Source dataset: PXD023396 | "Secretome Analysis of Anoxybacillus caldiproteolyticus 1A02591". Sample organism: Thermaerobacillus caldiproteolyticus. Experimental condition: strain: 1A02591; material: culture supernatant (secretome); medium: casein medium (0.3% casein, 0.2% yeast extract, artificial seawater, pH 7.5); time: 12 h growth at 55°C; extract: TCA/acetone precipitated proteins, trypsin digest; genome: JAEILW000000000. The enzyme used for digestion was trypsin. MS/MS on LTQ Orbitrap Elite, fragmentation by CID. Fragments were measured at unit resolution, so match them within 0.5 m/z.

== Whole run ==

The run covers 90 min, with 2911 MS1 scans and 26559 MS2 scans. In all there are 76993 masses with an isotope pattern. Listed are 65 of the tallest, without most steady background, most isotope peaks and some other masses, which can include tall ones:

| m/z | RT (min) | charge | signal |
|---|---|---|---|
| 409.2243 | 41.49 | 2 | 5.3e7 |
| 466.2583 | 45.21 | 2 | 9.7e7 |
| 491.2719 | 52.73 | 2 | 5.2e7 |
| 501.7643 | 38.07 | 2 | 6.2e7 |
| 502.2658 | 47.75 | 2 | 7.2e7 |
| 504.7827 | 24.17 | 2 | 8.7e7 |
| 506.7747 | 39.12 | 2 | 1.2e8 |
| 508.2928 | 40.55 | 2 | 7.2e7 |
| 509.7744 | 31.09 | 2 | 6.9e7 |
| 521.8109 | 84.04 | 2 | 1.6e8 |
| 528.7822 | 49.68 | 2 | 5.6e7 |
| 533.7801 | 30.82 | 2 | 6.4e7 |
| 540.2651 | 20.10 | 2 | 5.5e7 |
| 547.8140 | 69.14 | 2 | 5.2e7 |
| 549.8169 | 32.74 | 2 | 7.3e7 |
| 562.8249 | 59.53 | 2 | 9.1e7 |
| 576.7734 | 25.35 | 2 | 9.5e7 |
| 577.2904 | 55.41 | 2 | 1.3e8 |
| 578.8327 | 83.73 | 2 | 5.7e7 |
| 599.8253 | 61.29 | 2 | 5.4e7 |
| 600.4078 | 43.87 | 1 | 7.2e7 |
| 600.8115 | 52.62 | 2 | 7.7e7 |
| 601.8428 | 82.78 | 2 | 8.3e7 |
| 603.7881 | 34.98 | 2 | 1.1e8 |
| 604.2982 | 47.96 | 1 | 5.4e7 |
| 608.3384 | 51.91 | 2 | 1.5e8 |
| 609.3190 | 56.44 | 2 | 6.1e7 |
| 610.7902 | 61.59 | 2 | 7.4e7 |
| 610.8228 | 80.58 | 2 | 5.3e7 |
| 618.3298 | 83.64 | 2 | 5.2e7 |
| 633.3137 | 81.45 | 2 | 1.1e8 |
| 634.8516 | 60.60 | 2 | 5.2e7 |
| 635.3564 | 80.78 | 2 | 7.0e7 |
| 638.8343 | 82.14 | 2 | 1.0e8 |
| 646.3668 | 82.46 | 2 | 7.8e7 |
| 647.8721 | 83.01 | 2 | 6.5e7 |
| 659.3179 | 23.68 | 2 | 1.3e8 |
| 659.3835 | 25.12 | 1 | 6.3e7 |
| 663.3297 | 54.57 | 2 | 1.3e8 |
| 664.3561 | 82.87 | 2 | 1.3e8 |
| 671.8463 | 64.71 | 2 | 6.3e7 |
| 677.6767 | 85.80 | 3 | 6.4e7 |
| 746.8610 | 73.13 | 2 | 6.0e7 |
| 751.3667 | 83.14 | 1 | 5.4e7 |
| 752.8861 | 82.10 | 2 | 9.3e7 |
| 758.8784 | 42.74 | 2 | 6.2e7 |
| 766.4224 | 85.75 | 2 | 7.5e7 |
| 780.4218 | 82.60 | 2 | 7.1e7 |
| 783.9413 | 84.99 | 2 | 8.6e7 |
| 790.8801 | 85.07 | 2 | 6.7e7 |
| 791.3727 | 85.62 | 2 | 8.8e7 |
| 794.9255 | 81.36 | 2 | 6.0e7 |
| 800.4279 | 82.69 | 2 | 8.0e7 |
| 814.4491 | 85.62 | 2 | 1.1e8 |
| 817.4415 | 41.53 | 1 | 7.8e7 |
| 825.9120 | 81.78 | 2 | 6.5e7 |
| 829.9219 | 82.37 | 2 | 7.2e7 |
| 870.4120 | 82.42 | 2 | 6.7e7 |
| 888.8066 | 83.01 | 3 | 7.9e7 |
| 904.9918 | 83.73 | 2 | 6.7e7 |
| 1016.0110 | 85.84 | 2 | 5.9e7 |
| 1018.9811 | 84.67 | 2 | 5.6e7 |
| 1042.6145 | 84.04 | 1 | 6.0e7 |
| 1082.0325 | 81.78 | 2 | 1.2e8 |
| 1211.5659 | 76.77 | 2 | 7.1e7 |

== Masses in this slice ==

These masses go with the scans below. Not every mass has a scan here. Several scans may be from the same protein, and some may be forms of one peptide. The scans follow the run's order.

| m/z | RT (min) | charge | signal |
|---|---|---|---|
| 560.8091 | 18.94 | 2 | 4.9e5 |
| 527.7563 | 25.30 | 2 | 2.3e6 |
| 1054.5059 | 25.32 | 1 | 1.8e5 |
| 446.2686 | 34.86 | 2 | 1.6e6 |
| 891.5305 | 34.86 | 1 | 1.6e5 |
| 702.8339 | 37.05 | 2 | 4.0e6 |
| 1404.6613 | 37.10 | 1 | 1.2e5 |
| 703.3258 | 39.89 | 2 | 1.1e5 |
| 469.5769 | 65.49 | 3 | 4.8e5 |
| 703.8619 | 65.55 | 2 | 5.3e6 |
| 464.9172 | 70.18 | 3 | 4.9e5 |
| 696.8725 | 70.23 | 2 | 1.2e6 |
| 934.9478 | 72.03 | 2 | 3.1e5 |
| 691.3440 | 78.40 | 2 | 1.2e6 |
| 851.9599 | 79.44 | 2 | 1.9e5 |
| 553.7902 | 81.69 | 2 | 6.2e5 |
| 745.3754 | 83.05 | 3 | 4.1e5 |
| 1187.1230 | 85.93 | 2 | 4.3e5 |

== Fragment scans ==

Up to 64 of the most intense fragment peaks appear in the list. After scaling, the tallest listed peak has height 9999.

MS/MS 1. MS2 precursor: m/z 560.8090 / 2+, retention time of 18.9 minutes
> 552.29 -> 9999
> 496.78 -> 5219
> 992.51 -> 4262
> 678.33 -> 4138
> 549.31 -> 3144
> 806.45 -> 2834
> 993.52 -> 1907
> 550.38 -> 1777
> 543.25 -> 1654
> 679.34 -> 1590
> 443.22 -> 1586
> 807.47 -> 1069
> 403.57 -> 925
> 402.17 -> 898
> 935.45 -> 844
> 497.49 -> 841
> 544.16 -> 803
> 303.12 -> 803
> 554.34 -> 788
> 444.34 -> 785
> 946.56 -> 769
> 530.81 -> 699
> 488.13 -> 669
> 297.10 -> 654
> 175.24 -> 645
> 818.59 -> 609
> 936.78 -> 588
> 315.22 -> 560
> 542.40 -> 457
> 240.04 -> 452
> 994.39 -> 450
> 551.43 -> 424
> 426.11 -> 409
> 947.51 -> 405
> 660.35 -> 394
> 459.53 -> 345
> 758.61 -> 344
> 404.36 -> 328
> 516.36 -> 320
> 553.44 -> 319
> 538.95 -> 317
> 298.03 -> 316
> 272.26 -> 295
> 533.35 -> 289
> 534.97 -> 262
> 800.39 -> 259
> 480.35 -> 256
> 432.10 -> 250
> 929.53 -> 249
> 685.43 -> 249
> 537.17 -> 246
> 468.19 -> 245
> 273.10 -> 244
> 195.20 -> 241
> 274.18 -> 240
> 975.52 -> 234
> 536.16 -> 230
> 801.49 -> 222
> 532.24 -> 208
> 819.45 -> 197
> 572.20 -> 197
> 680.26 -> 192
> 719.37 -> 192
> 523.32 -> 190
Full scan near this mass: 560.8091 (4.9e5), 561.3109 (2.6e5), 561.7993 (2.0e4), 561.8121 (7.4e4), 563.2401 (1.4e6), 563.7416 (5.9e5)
Likeliest peptide: KGEKEFVQR
Probability correct: 99%
From: Putative glutamine transport system substrate-binding protein (HNR31_003498, A0A7V9Z9S1, Thermaerobacillus caldiproteolyticus)
Marked peaks:
m/z 175.24: y1
m/z 297.10: b3-H2O
m/z 303.12: y2
m/z 315.22: b3
m/z 402.17: y3
m/z 403.57: y6++
m/z 443.22: b4
m/z 468.19: y7++
m/z 496.78: y8++
m/z 532.24: y4-NH3
m/z 549.31: y4
m/z 554.34: b5-H2O
m/z 572.20: b5
m/z 660.35: y5-H2O
m/z 678.33: y5
m/z 679.34: y5 13C
m/z 719.37: b6
m/z 800.39: b7-H2O
m/z 806.45: y6
m/z 807.47: y6 13C
m/z 929.53: b8-NH3
m/z 935.45: y7
m/z 946.56: b8
m/z 947.51: b8 13C
m/z 975.52: y8-NH3
m/z 992.51: y8
m/z 993.52: y8 13C

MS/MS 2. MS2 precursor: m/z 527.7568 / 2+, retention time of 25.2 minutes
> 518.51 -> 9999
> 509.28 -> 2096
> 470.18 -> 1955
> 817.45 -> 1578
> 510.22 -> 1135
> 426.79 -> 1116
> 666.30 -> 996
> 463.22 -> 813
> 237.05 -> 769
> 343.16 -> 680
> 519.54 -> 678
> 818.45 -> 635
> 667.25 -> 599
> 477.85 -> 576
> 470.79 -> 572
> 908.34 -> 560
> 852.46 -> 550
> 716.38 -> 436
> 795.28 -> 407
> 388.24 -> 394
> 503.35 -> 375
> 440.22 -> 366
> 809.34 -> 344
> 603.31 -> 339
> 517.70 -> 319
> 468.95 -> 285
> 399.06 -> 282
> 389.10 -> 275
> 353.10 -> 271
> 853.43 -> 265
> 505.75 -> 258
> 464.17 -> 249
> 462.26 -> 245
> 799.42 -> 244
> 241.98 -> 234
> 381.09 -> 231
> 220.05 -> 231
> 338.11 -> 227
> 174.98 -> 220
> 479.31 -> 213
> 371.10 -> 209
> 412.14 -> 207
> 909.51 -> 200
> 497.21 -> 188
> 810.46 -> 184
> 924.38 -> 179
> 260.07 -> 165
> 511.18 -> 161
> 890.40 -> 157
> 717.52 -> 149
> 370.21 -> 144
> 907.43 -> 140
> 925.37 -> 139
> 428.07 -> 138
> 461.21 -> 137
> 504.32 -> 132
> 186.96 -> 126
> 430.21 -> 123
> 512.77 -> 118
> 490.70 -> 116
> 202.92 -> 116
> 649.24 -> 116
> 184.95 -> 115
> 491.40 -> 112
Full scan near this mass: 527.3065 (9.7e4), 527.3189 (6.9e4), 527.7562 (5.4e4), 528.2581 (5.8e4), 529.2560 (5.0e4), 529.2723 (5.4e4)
Likeliest peptide: DSGEYDKIK
Probability correct: 99%
From: Putative glutamine transport system substrate-binding protein (HNR31_003498, A0A7V9Z9S1, Thermaerobacillus caldiproteolyticus)
Marked peaks:
m/z 174.98: a2
m/z 241.98: b3-H2O
m/z 371.10: b4-H2O
m/z 388.24: y3
m/z 426.79: y7++
m/z 470.18: y8++
m/z 503.35: y4
m/z 504.32: y4 13C
m/z 518.51: prec-H2O++
m/z 666.30: y5
m/z 795.28: b7
m/z 852.46: y7
m/z 853.43: y7 13C
m/z 908.34: b8
m/z 909.51: b8 13C

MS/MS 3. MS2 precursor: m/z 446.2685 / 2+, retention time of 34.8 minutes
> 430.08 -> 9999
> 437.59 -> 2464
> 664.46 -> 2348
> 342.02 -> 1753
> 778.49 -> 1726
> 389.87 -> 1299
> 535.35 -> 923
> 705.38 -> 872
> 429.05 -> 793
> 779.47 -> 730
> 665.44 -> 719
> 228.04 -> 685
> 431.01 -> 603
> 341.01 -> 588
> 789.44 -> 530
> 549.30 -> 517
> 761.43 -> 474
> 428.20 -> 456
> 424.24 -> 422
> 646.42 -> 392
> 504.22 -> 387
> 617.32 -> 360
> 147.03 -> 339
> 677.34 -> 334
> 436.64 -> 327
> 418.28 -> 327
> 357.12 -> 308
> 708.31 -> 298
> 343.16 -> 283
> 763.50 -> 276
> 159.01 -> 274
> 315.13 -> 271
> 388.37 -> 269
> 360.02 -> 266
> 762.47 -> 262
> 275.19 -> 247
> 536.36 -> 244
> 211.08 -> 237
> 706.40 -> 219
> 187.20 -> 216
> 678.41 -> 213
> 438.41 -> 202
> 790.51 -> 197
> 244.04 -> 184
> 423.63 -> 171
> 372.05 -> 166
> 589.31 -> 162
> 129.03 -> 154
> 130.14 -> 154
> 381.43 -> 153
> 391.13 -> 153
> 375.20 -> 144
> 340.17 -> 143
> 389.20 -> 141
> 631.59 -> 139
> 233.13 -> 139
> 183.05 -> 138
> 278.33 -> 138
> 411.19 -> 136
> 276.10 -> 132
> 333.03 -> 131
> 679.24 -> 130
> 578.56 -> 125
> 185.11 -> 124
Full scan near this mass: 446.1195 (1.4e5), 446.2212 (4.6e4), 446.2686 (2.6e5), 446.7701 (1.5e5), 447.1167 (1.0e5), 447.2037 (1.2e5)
Likeliest peptide: INEFLKK
Probability correct: 99%
From: Putative glutamine transport system substrate-binding protein (HNR31_003498, A0A7V9Z9S1, Thermaerobacillus caldiproteolyticus)
Marked peaks:
m/z 147.03: y1
m/z 211.08: b2-NH3
m/z 228.04: b2
m/z 275.19: y2
m/z 357.12: b3
m/z 388.37: y3
m/z 389.87: y6++
m/z 437.59: prec-H2O++
m/z 504.22: b4
m/z 535.35: y4
m/z 536.36: y4 13C
m/z 617.32: b5
m/z 646.42: y5-H2O
m/z 664.46: y5
m/z 665.44: y5 13C
m/z 761.43: y6-NH3
m/z 762.47: y6-NH3 13C
m/z 778.49: y6
m/z 779.47: y6 13C

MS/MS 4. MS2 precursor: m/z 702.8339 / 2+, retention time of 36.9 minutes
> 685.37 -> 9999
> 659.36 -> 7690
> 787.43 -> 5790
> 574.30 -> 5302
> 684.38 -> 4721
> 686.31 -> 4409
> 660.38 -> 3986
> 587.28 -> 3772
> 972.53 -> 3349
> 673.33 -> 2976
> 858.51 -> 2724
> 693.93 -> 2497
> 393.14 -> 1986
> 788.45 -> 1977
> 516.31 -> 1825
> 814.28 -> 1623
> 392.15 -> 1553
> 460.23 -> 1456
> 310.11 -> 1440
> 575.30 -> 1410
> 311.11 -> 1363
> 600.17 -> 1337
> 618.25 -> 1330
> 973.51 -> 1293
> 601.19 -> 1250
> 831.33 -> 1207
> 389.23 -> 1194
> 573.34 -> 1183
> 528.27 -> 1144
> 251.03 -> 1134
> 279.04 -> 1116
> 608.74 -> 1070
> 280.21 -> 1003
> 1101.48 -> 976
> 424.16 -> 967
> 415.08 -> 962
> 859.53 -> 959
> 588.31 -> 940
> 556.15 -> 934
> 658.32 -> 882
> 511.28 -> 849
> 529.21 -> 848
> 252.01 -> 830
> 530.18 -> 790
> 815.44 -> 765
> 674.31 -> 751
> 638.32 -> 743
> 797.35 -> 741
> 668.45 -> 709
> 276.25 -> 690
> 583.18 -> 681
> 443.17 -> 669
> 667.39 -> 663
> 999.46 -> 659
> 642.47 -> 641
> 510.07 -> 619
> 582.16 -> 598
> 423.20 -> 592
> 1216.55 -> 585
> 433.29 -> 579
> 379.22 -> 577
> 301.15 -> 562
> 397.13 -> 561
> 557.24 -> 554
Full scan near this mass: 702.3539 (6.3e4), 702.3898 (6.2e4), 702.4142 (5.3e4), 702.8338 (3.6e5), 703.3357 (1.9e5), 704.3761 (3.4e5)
Likeliest peptide: STDENANVNALEK
Probability correct: 99%
From: Putative glutamine transport system substrate-binding protein (HNR31_003498, A0A7V9Z9S1, Thermaerobacillus caldiproteolyticus)
Marked peaks:
m/z 389.23: y3
m/z 415.08: b4-H2O
m/z 433.29: b4
m/z 443.17: y4-NH3
m/z 460.23: y4
m/z 574.30: y5
m/z 575.30: y5 13C
m/z 608.74: y11++
m/z 618.25: b6
m/z 659.36: y12++
m/z 673.33: y6
m/z 674.31: y6 13C
m/z 693.93: prec-H2O++
m/z 787.43: y7
m/z 788.45: y7 13C
m/z 814.28: b8-NH3
m/z 815.44: b8-NH3 13C
m/z 831.33: b8
m/z 858.51: y8
m/z 859.53: y8 13C
m/z 972.53: y9
m/z 973.51: y9 13C
m/z 999.46: b10-NH3
m/z 1101.48: y10
m/z 1216.55: y11

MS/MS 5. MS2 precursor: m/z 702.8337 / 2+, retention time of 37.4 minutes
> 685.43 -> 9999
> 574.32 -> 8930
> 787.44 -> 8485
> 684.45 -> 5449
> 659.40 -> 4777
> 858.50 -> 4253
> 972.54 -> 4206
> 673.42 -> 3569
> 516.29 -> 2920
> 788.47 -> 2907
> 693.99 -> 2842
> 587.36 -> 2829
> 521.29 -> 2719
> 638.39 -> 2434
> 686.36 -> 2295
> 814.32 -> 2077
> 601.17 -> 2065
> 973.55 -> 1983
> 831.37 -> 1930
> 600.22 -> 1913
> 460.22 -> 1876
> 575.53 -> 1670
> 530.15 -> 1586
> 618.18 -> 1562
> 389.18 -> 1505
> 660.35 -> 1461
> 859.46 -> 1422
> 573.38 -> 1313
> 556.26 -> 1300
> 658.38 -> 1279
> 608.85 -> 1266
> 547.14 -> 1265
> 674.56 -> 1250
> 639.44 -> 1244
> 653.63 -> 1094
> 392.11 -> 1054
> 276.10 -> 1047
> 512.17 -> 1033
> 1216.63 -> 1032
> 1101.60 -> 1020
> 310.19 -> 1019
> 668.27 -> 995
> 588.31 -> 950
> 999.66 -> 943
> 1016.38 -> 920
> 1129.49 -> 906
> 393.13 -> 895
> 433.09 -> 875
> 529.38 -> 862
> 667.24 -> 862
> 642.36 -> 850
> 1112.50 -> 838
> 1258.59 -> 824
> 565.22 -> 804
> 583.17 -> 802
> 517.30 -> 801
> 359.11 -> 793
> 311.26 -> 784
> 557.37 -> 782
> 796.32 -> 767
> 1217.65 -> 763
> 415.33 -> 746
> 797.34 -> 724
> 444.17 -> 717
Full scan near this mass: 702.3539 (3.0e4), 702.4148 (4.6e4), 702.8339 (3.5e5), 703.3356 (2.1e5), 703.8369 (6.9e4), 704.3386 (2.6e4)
The same precursor as scan 4. Recurring here: scan 4's y6, y7, y8, y9, y10, y11, y11++ and y12++.
Likeliest peptide: STDENANVNALEK
Probability correct: 99%
From: Putative glutamine transport system substrate-binding protein (HNR31_003498, A0A7V9Z9S1, Thermaerobacillus caldiproteolyticus)
Marked peaks:
m/z 276.10: a3 or y2
m/z 389.18: y3
m/z 415.33: b4-H2O
m/z 433.09: b4
m/z 460.22: y4
m/z 530.15: b5-NH3
m/z 547.14: b5
m/z 574.32: y5
m/z 600.22: b6-H2O
m/z 601.17: b6-NH3
m/z 608.85: y11++
m/z 618.18: b6
m/z 659.40: y12++
m/z 673.42: y6
m/z 674.56: y6 13C
m/z 693.99: prec-H2O++
m/z 787.44: y7
m/z 788.47: y7 13C
m/z 814.32: b8-NH3
m/z 831.37: b8
m/z 858.50: y8
m/z 859.46: y8 13C
m/z 972.54: y9
m/z 973.55: y9 13C
m/z 1016.38: b10
m/z 1101.60: y10
m/z 1112.50: b11-NH3
m/z 1129.49: b11
m/z 1216.63: y11
m/z 1217.65: y11 13C
m/z 1258.59: b12

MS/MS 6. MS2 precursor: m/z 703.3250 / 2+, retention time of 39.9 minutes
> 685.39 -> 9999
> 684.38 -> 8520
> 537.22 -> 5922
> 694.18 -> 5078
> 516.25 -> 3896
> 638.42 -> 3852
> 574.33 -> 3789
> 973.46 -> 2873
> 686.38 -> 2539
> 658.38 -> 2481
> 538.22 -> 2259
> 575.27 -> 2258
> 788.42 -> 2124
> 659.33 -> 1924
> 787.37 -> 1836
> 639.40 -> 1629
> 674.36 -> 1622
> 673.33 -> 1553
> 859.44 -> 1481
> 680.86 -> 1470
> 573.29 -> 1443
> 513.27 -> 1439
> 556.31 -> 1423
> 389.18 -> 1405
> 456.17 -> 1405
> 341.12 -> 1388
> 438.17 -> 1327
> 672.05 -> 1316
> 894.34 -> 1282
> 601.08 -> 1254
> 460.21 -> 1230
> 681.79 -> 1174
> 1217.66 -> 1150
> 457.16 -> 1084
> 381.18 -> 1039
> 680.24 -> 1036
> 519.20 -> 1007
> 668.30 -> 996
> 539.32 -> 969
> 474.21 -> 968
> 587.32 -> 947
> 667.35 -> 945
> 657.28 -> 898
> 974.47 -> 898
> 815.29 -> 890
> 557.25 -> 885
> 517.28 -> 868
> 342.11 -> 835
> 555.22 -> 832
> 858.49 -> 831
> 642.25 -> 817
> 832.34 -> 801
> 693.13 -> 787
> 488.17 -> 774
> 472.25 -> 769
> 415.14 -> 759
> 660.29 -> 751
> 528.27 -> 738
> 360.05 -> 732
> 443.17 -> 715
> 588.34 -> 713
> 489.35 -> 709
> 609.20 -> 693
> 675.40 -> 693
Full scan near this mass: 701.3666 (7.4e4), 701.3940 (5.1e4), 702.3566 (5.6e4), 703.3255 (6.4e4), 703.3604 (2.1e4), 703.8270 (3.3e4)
Compared with scan 4, the neutral mass is about 0.98 Da heavier. Recurring here: that scan's y3, y4, y5, y6 and y11++.
Likeliest peptide: STDENAN(+0.98)VNALEK
Probability correct: 55%
Also possible: STDEN(+0.98)ANVNALEK - 35%
From: Putative glutamine transport system substrate-binding protein (HNR31_003498, A0A7V9Z9S1, Thermaerobacillus caldiproteolyticus)
Marked peaks (best match):
m/z 389.18: y3
m/z 415.14: b4-H2O
m/z 443.17: y4-NH3
m/z 460.21: y4
m/z 519.20: a5
m/z 556.31: y5-H2O
m/z 574.33: y5
m/z 609.20: y11++
m/z 673.33: y6
m/z 694.18: prec-H2O++
m/z 788.42: y7
m/z 815.29: b8-NH3
m/z 832.34: b8
m/z 859.44: y8
m/z 973.46: y9
m/z 974.47: y9 13C
m/z 1217.66: y11

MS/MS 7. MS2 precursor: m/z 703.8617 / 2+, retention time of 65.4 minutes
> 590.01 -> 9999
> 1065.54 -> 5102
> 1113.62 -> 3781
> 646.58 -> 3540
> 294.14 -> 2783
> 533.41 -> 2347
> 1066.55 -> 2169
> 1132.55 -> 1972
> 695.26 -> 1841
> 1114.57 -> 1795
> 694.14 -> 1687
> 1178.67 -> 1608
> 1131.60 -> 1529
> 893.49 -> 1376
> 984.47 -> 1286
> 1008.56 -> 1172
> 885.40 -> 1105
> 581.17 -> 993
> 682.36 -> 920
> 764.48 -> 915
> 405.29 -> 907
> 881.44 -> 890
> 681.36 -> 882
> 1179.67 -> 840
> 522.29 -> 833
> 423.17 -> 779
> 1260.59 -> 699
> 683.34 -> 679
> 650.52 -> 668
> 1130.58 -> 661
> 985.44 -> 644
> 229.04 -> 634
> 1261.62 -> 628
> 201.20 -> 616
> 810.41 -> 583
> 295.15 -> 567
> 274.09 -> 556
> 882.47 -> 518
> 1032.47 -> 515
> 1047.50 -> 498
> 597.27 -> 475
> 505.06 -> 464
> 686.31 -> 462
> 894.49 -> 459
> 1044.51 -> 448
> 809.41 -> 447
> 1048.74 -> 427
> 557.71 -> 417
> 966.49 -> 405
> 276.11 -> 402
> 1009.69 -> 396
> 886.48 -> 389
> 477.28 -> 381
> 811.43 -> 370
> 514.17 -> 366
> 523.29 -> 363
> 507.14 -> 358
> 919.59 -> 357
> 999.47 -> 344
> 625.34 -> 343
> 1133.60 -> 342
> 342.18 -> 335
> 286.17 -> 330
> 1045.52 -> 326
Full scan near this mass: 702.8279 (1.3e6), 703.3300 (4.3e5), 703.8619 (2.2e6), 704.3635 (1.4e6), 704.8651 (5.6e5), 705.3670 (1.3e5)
Likeliest peptide: DILGDENKVEFK
Probability correct: 99%
From: Putative glutamine transport system substrate-binding protein (HNR31_003498, A0A7V9Z9S1, Thermaerobacillus caldiproteolyticus)
Marked peaks:
m/z 201.20: a2
m/z 229.04: b2
m/z 276.11: y2-H2O
m/z 294.14: y2
m/z 342.18: b3
m/z 405.29: y3-H2O
m/z 423.17: y3
m/z 514.17: b5
m/z 522.29: y4
m/z 523.29: y4 13C
m/z 533.41: y9++
m/z 590.01: y10++
m/z 625.34: b6-H2O
m/z 646.58: y11++
m/z 650.52: y5
m/z 764.48: y6
m/z 885.40: b8
m/z 886.48: b8 13C
m/z 893.49: y7
m/z 894.49: y7 13C
m/z 966.49: b9-H2O
m/z 984.47: b9
m/z 985.44: b9 13C
m/z 1008.56: y8
m/z 1009.69: y8 13C
m/z 1047.50: y9-H2O
m/z 1065.54: y9
m/z 1066.55: y9 13C
m/z 1113.62: b10
m/z 1114.57: b10 13C
m/z 1178.67: y10
m/z 1179.67: y10 13C
m/z 1260.59: b11
m/z 1261.62: b11 13C

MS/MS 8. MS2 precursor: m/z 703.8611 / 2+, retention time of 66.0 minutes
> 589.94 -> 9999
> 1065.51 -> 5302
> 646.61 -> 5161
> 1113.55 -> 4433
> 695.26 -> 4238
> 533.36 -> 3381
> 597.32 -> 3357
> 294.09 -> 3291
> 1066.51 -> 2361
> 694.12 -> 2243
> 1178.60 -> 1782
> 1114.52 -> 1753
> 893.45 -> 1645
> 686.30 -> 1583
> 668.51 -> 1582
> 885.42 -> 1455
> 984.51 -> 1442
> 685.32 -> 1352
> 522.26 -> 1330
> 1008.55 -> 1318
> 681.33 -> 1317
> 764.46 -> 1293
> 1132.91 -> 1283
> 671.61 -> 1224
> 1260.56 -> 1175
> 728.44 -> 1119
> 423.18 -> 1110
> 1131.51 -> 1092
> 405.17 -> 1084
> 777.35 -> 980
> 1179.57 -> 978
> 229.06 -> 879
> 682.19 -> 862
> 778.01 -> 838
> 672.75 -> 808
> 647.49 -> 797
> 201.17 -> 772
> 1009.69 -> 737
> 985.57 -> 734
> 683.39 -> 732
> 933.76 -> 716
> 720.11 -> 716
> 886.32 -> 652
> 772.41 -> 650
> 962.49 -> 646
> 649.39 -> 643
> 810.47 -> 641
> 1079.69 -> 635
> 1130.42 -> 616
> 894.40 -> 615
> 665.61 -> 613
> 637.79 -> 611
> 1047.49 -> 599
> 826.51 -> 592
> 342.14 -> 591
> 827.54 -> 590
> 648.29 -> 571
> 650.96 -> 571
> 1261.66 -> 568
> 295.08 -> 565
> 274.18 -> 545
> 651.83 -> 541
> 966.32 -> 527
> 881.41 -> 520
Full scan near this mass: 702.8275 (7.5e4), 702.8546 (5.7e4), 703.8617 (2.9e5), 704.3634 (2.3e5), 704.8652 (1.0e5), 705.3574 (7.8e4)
The same precursor as scan 7. Shared peaks include scan 7's y6, y7, y8, y9, y9++, y10, y10++ and y11++.
Likeliest peptide: DILGDENKVEFK
Probability correct: 99%
From: Putative glutamine transport system substrate-binding protein (HNR31_003498, A0A7V9Z9S1, Thermaerobacillus caldiproteolyticus)
Marked peaks:
m/z 201.17: a2
m/z 229.06: b2
m/z 294.09: y2
m/z 342.14: b3
m/z 405.17: y3-H2O
m/z 423.18: y3
m/z 522.26: y4
m/z 533.36: y9++
m/z 589.94: y10++
m/z 646.61: y11++
m/z 695.26: prec-H2O++
m/z 764.46: y6
m/z 885.42: b8
m/z 886.32: b8 13C
m/z 893.45: y7
m/z 894.40: y7 13C
m/z 984.51: b9
m/z 985.57: b9 13C
m/z 1008.55: y8
m/z 1009.69: y8 13C
m/z 1047.49: y9-H2O
m/z 1065.51: y9
m/z 1066.51: y9 13C
m/z 1113.55: b10
m/z 1114.52: b10 13C
m/z 1178.60: y10
m/z 1179.57: y10 13C
m/z 1260.56: b11
m/z 1261.66: b11 13C

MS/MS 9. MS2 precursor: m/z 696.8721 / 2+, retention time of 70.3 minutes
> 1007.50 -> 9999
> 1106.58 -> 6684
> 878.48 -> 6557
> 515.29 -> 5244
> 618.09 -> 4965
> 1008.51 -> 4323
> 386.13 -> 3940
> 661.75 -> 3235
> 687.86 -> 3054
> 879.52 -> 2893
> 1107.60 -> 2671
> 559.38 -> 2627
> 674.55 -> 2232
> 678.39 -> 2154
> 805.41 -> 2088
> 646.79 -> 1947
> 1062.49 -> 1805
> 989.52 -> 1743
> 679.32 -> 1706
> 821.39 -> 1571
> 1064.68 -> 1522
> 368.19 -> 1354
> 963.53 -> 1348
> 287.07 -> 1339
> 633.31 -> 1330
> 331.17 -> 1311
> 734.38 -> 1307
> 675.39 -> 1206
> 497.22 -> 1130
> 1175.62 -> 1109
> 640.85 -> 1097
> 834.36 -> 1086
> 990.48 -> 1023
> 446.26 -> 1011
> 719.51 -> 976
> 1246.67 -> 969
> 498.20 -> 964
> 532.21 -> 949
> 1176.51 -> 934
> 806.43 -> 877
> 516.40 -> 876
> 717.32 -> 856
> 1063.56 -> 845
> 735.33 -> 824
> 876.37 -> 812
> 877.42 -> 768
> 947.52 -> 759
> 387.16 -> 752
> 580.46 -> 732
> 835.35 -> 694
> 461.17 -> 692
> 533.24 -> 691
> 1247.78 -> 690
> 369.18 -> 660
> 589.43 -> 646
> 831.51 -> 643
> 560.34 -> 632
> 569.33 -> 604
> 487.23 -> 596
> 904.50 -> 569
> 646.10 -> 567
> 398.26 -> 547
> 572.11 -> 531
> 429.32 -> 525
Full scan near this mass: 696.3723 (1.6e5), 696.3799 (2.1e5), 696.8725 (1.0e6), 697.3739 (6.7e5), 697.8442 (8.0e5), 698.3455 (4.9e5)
Likeliest peptide: TGKVEGFDIDIAK
Probability correct: 99%
From: Putative glutamine transport system substrate-binding protein (HNR31_003498, A0A7V9Z9S1, Thermaerobacillus caldiproteolyticus)
Marked peaks:
m/z 287.07: b3
m/z 331.17: y3
m/z 368.19: b4-H2O
m/z 386.13: b4
m/z 387.16: b4 13C
m/z 429.32: y4-NH3
m/z 446.26: y4
m/z 487.23: a5
m/z 497.22: b5-H2O
m/z 515.29: b5
m/z 516.40: b5 13C
m/z 559.38: y5
m/z 560.34: y5 13C
m/z 618.09: y11++
m/z 687.86: prec-H2O++
m/z 719.51: b7
m/z 821.39: y7
m/z 834.36: b8
m/z 835.35: b8 13C
m/z 878.48: y8
m/z 879.52: y8 13C
m/z 947.52: b9
m/z 989.52: y9-H2O
m/z 1007.50: y9
m/z 1008.51: y9 13C
m/z 1062.49: b10
m/z 1063.56: b10 13C
m/z 1106.58: y10
m/z 1107.60: y10 13C
m/z 1175.62: b11
m/z 1176.51: b11 13C
m/z 1246.67: b12
m/z 1247.78: b12 13C

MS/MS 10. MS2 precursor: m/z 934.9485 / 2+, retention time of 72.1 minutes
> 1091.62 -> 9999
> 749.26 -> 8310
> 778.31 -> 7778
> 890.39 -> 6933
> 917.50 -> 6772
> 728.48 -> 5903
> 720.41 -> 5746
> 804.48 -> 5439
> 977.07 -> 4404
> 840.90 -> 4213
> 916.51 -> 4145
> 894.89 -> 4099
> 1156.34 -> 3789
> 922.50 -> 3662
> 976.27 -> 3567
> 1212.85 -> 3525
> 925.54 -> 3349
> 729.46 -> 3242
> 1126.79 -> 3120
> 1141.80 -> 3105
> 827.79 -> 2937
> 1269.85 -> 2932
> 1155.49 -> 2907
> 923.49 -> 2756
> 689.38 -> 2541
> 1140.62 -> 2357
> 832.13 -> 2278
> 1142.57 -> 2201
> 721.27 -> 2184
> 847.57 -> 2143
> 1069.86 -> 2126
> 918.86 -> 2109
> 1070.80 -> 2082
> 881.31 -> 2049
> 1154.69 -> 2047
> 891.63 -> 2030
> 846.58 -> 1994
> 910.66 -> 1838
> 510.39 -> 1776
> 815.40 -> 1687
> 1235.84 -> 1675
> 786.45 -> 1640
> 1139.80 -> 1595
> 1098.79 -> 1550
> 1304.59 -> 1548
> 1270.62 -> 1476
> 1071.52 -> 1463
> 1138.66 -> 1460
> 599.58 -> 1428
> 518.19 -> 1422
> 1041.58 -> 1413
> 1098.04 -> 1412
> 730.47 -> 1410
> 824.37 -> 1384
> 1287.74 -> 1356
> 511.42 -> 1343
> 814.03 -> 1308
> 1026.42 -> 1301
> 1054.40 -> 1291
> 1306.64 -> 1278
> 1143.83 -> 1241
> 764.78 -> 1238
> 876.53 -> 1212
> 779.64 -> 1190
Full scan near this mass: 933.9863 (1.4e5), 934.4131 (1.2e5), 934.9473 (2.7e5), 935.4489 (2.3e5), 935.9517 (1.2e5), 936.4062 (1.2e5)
Likeliest peptide: no reliable match

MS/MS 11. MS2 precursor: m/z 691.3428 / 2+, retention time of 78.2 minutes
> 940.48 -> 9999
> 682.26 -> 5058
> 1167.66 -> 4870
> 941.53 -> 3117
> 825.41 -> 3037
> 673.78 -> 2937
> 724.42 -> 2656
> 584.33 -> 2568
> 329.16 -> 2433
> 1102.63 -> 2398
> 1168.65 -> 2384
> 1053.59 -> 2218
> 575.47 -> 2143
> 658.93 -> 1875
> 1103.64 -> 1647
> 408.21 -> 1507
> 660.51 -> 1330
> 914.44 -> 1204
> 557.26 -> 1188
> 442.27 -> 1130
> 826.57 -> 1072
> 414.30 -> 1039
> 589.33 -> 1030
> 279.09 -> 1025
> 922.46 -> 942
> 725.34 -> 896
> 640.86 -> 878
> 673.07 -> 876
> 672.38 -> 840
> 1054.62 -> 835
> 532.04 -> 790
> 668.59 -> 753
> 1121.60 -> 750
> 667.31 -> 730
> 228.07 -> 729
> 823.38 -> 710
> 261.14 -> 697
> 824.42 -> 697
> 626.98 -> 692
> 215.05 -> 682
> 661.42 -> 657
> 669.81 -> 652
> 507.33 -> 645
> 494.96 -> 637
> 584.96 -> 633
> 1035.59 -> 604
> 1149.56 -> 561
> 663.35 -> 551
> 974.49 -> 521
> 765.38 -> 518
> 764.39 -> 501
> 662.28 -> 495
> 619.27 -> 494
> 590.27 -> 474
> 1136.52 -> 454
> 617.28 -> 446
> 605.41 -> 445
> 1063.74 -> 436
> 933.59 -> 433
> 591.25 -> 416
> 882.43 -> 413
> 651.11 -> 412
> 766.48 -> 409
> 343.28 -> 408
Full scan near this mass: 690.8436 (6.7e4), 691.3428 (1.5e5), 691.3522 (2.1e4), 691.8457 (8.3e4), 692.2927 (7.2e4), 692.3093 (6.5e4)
Likeliest peptide: TINIDTGC(+57.02)VFGGK
Probability correct: 99%
From: Protein phosphatase (HNR31_001718, A0A7V9Z6F2, Thermaerobacillus caldiproteolyticus)
Marked peaks:
m/z 215.05: b2
m/z 261.14: y3
m/z 329.16: b3
m/z 408.21: y4
m/z 414.30: a4
m/z 442.27: b4
m/z 507.33: y5
m/z 557.26: b5
m/z 575.47: y11-H2O++
m/z 584.33: y11++
m/z 640.86: y12++
m/z 667.31: y6
m/z 682.26: prec-H2O++
m/z 724.42: y7
m/z 725.34: y7 13C
m/z 825.41: y8
m/z 826.57: y8 13C
m/z 922.46: y9-H2O
m/z 940.48: y9
m/z 941.53: y9 13C
m/z 974.49: b9
m/z 1035.59: y10-H2O
m/z 1053.59: y10
m/z 1054.62: y10 13C
m/z 1121.60: b10
m/z 1149.56: y11-H2O
m/z 1167.66: y11
m/z 1168.65: y11 13C

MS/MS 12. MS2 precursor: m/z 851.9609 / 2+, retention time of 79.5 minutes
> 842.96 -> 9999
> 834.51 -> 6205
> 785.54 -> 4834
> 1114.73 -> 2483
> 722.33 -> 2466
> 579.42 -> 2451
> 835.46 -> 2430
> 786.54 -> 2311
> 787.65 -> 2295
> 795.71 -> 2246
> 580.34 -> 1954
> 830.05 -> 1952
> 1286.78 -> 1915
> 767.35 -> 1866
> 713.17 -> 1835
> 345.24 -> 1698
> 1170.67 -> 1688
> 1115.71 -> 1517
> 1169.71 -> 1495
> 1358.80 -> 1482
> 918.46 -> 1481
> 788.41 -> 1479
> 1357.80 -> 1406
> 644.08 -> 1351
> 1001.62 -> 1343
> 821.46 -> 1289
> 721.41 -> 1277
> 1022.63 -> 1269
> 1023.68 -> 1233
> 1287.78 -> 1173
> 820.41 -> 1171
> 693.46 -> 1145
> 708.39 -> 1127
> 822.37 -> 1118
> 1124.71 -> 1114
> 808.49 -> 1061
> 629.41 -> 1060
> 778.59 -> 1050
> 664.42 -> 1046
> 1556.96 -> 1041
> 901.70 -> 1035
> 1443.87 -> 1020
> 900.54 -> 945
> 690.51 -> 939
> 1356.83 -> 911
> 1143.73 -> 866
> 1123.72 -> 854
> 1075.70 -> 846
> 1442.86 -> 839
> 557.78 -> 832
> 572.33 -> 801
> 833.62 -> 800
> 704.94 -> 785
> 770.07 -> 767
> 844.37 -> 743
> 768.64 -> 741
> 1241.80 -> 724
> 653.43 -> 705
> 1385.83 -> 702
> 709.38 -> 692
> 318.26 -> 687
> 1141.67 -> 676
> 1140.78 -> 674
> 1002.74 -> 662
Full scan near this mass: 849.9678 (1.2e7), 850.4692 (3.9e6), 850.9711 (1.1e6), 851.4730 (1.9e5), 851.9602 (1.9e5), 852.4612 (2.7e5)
Likeliest peptide: LGFVGDLTDRGPQSLK
Probability correct: 99%
From: Protein phosphatase (HNR31_001718, A0A7V9Z6F2, Thermaerobacillus caldiproteolyticus)
Marked peaks:
m/z 318.26: b3
m/z 572.33: y5
m/z 629.41: y6
m/z 644.08: y12++
m/z 693.46: y13++
m/z 768.64: y7-NH3
m/z 770.07: b15-H2O++
m/z 785.54: y7
m/z 786.54: y7 13C
m/z 795.71: y15++
m/z 842.96: prec-H2O++
m/z 900.54: y8 or b9-H2O
m/z 918.46: b9
m/z 1001.62: y9
m/z 1002.74: y9 13C
m/z 1114.73: y10
m/z 1115.71: y10 13C
m/z 1286.78: y12
m/z 1287.78: y12 13C
m/z 1356.83: b13
m/z 1385.83: y13
m/z 1443.87: b14
m/z 1556.96: b15

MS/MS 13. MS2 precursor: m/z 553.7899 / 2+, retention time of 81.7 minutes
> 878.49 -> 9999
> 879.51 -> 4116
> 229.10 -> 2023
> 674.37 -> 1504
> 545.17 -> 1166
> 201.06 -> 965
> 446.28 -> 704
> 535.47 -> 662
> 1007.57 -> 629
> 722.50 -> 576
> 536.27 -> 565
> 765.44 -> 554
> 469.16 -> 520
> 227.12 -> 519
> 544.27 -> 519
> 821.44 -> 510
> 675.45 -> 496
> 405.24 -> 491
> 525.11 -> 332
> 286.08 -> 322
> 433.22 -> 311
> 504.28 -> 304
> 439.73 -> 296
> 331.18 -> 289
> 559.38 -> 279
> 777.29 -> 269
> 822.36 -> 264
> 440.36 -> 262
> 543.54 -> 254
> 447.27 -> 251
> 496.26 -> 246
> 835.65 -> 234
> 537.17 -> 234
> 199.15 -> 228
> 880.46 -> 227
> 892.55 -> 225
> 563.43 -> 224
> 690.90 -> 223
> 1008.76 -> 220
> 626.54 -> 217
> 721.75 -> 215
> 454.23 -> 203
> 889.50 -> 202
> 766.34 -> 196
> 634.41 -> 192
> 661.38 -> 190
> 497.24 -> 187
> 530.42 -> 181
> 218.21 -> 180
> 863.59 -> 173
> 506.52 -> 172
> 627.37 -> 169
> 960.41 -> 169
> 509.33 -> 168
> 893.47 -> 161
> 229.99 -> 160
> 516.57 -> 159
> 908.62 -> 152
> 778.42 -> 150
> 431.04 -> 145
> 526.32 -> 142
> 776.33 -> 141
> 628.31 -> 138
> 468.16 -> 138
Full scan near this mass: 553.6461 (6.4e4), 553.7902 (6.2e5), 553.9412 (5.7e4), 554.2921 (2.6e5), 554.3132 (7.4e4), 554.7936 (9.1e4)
Relative to scan 9, the neutral mass is about 286.16 Da lighter. The peaks in common include scan 9's y3, y4, y5, y7, y8 and y9. Shifted by that mass: that scan's b5 to 229.10 (b2 here), b7 to 433.22 (b4 here), b10 to 776.33 (b7 here), b11 to 889.50 (b8 here).
Likeliest peptide: VEGFDIDIAK
Probability correct: 99%
From: Putative glutamine transport system substrate-binding protein (HNR31_003498, A0A7V9Z9S1, Thermaerobacillus caldiproteolyticus)
Marked peaks:
m/z 201.06: a2 or y2-NH3
m/z 229.10: b2
m/z 286.08: b3
m/z 331.18: y3
m/z 405.24: a4
m/z 433.22: b4
m/z 439.73: y8++
m/z 446.28: y4
m/z 447.27: y4 13C
m/z 504.28: y9++
m/z 559.38: y5
m/z 674.37: y6
m/z 675.45: y6 13C
m/z 776.33: b7
m/z 821.44: y7
m/z 822.36: y7 13C
m/z 878.49: y8
m/z 879.51: y8 13C
m/z 889.50: b8
m/z 1007.57: y9
m/z 1008.76: y9 13C

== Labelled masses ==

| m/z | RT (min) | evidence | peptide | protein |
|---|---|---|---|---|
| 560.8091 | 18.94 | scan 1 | KGEKEFVQR | Putative glutamine transport system substrate-binding protein (A0A7V9Z9S1) |
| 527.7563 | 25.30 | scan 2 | DSGEYDKIK | Putative glutamine transport system substrate-binding protein (A0A7V9Z9S1) |
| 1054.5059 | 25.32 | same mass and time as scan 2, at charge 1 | DSGEYDKIK | Putative glutamine transport system substrate-binding protein (A0A7V9Z9S1) |
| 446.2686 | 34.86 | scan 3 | INEFLKK | Putative glutamine transport system substrate-binding protein (A0A7V9Z9S1) |
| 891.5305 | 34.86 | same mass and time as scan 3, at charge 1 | INEFLKK | Putative glutamine transport system substrate-binding protein (A0A7V9Z9S1) |
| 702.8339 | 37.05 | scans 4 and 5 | STDENANVNALEK | Putative glutamine transport system substrate-binding protein (A0A7V9Z9S1) |
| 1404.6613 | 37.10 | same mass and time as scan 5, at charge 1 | STDENANVNALEK | Putative glutamine transport system substrate-binding protein (A0A7V9Z9S1) |
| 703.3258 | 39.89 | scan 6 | STDENAN(+0.98)VNALEK (site uncertain) | Putative glutamine transport system substrate-binding protein (A0A7V9Z9S1) |
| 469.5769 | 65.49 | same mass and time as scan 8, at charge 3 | DILGDENKVEFK | Putative glutamine transport system substrate-binding protein (A0A7V9Z9S1) |
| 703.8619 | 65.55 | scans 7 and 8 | DILGDENKVEFK | Putative glutamine transport system substrate-binding protein (A0A7V9Z9S1) |
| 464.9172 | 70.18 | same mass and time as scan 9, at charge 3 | TGKVEGFDIDIAK | Putative glutamine transport system substrate-binding protein (A0A7V9Z9S1) |
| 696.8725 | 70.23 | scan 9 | TGKVEGFDIDIAK | Putative glutamine transport system substrate-binding protein (A0A7V9Z9S1) |
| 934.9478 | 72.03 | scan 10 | no label | - |
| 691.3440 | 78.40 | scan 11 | TINIDTGC(+57.02)VFGGK | Protein phosphatase (A0A7V9Z6F2) |
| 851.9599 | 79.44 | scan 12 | LGFVGDLTDRGPQSLK | Protein phosphatase (A0A7V9Z6F2) |
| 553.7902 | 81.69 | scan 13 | VEGFDIDIAK | Putative glutamine transport system substrate-binding protein (A0A7V9Z9S1) |
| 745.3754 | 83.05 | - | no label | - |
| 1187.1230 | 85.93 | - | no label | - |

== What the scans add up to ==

- Scans 1, 2, 3, 4, 5, 6, 7, 8, 9 and 13: 7 peptides of Putative glutamine transport system substrate-binding protein (HNR31_003498, A0A7V9Z9S1, Thermaerobacillus caldiproteolyticus). These scans cover residues 27-39, 64-76, 81-92, 235-250 and 253-261 of its 267 residues.
- Scans 11 and 12: 2 peptides of Protein phosphatase (HNR31_001718, A0A7V9Z6F2, Thermaerobacillus caldiproteolyticus). These scans cover residues 40-55 and 204-216 of its 245 residues.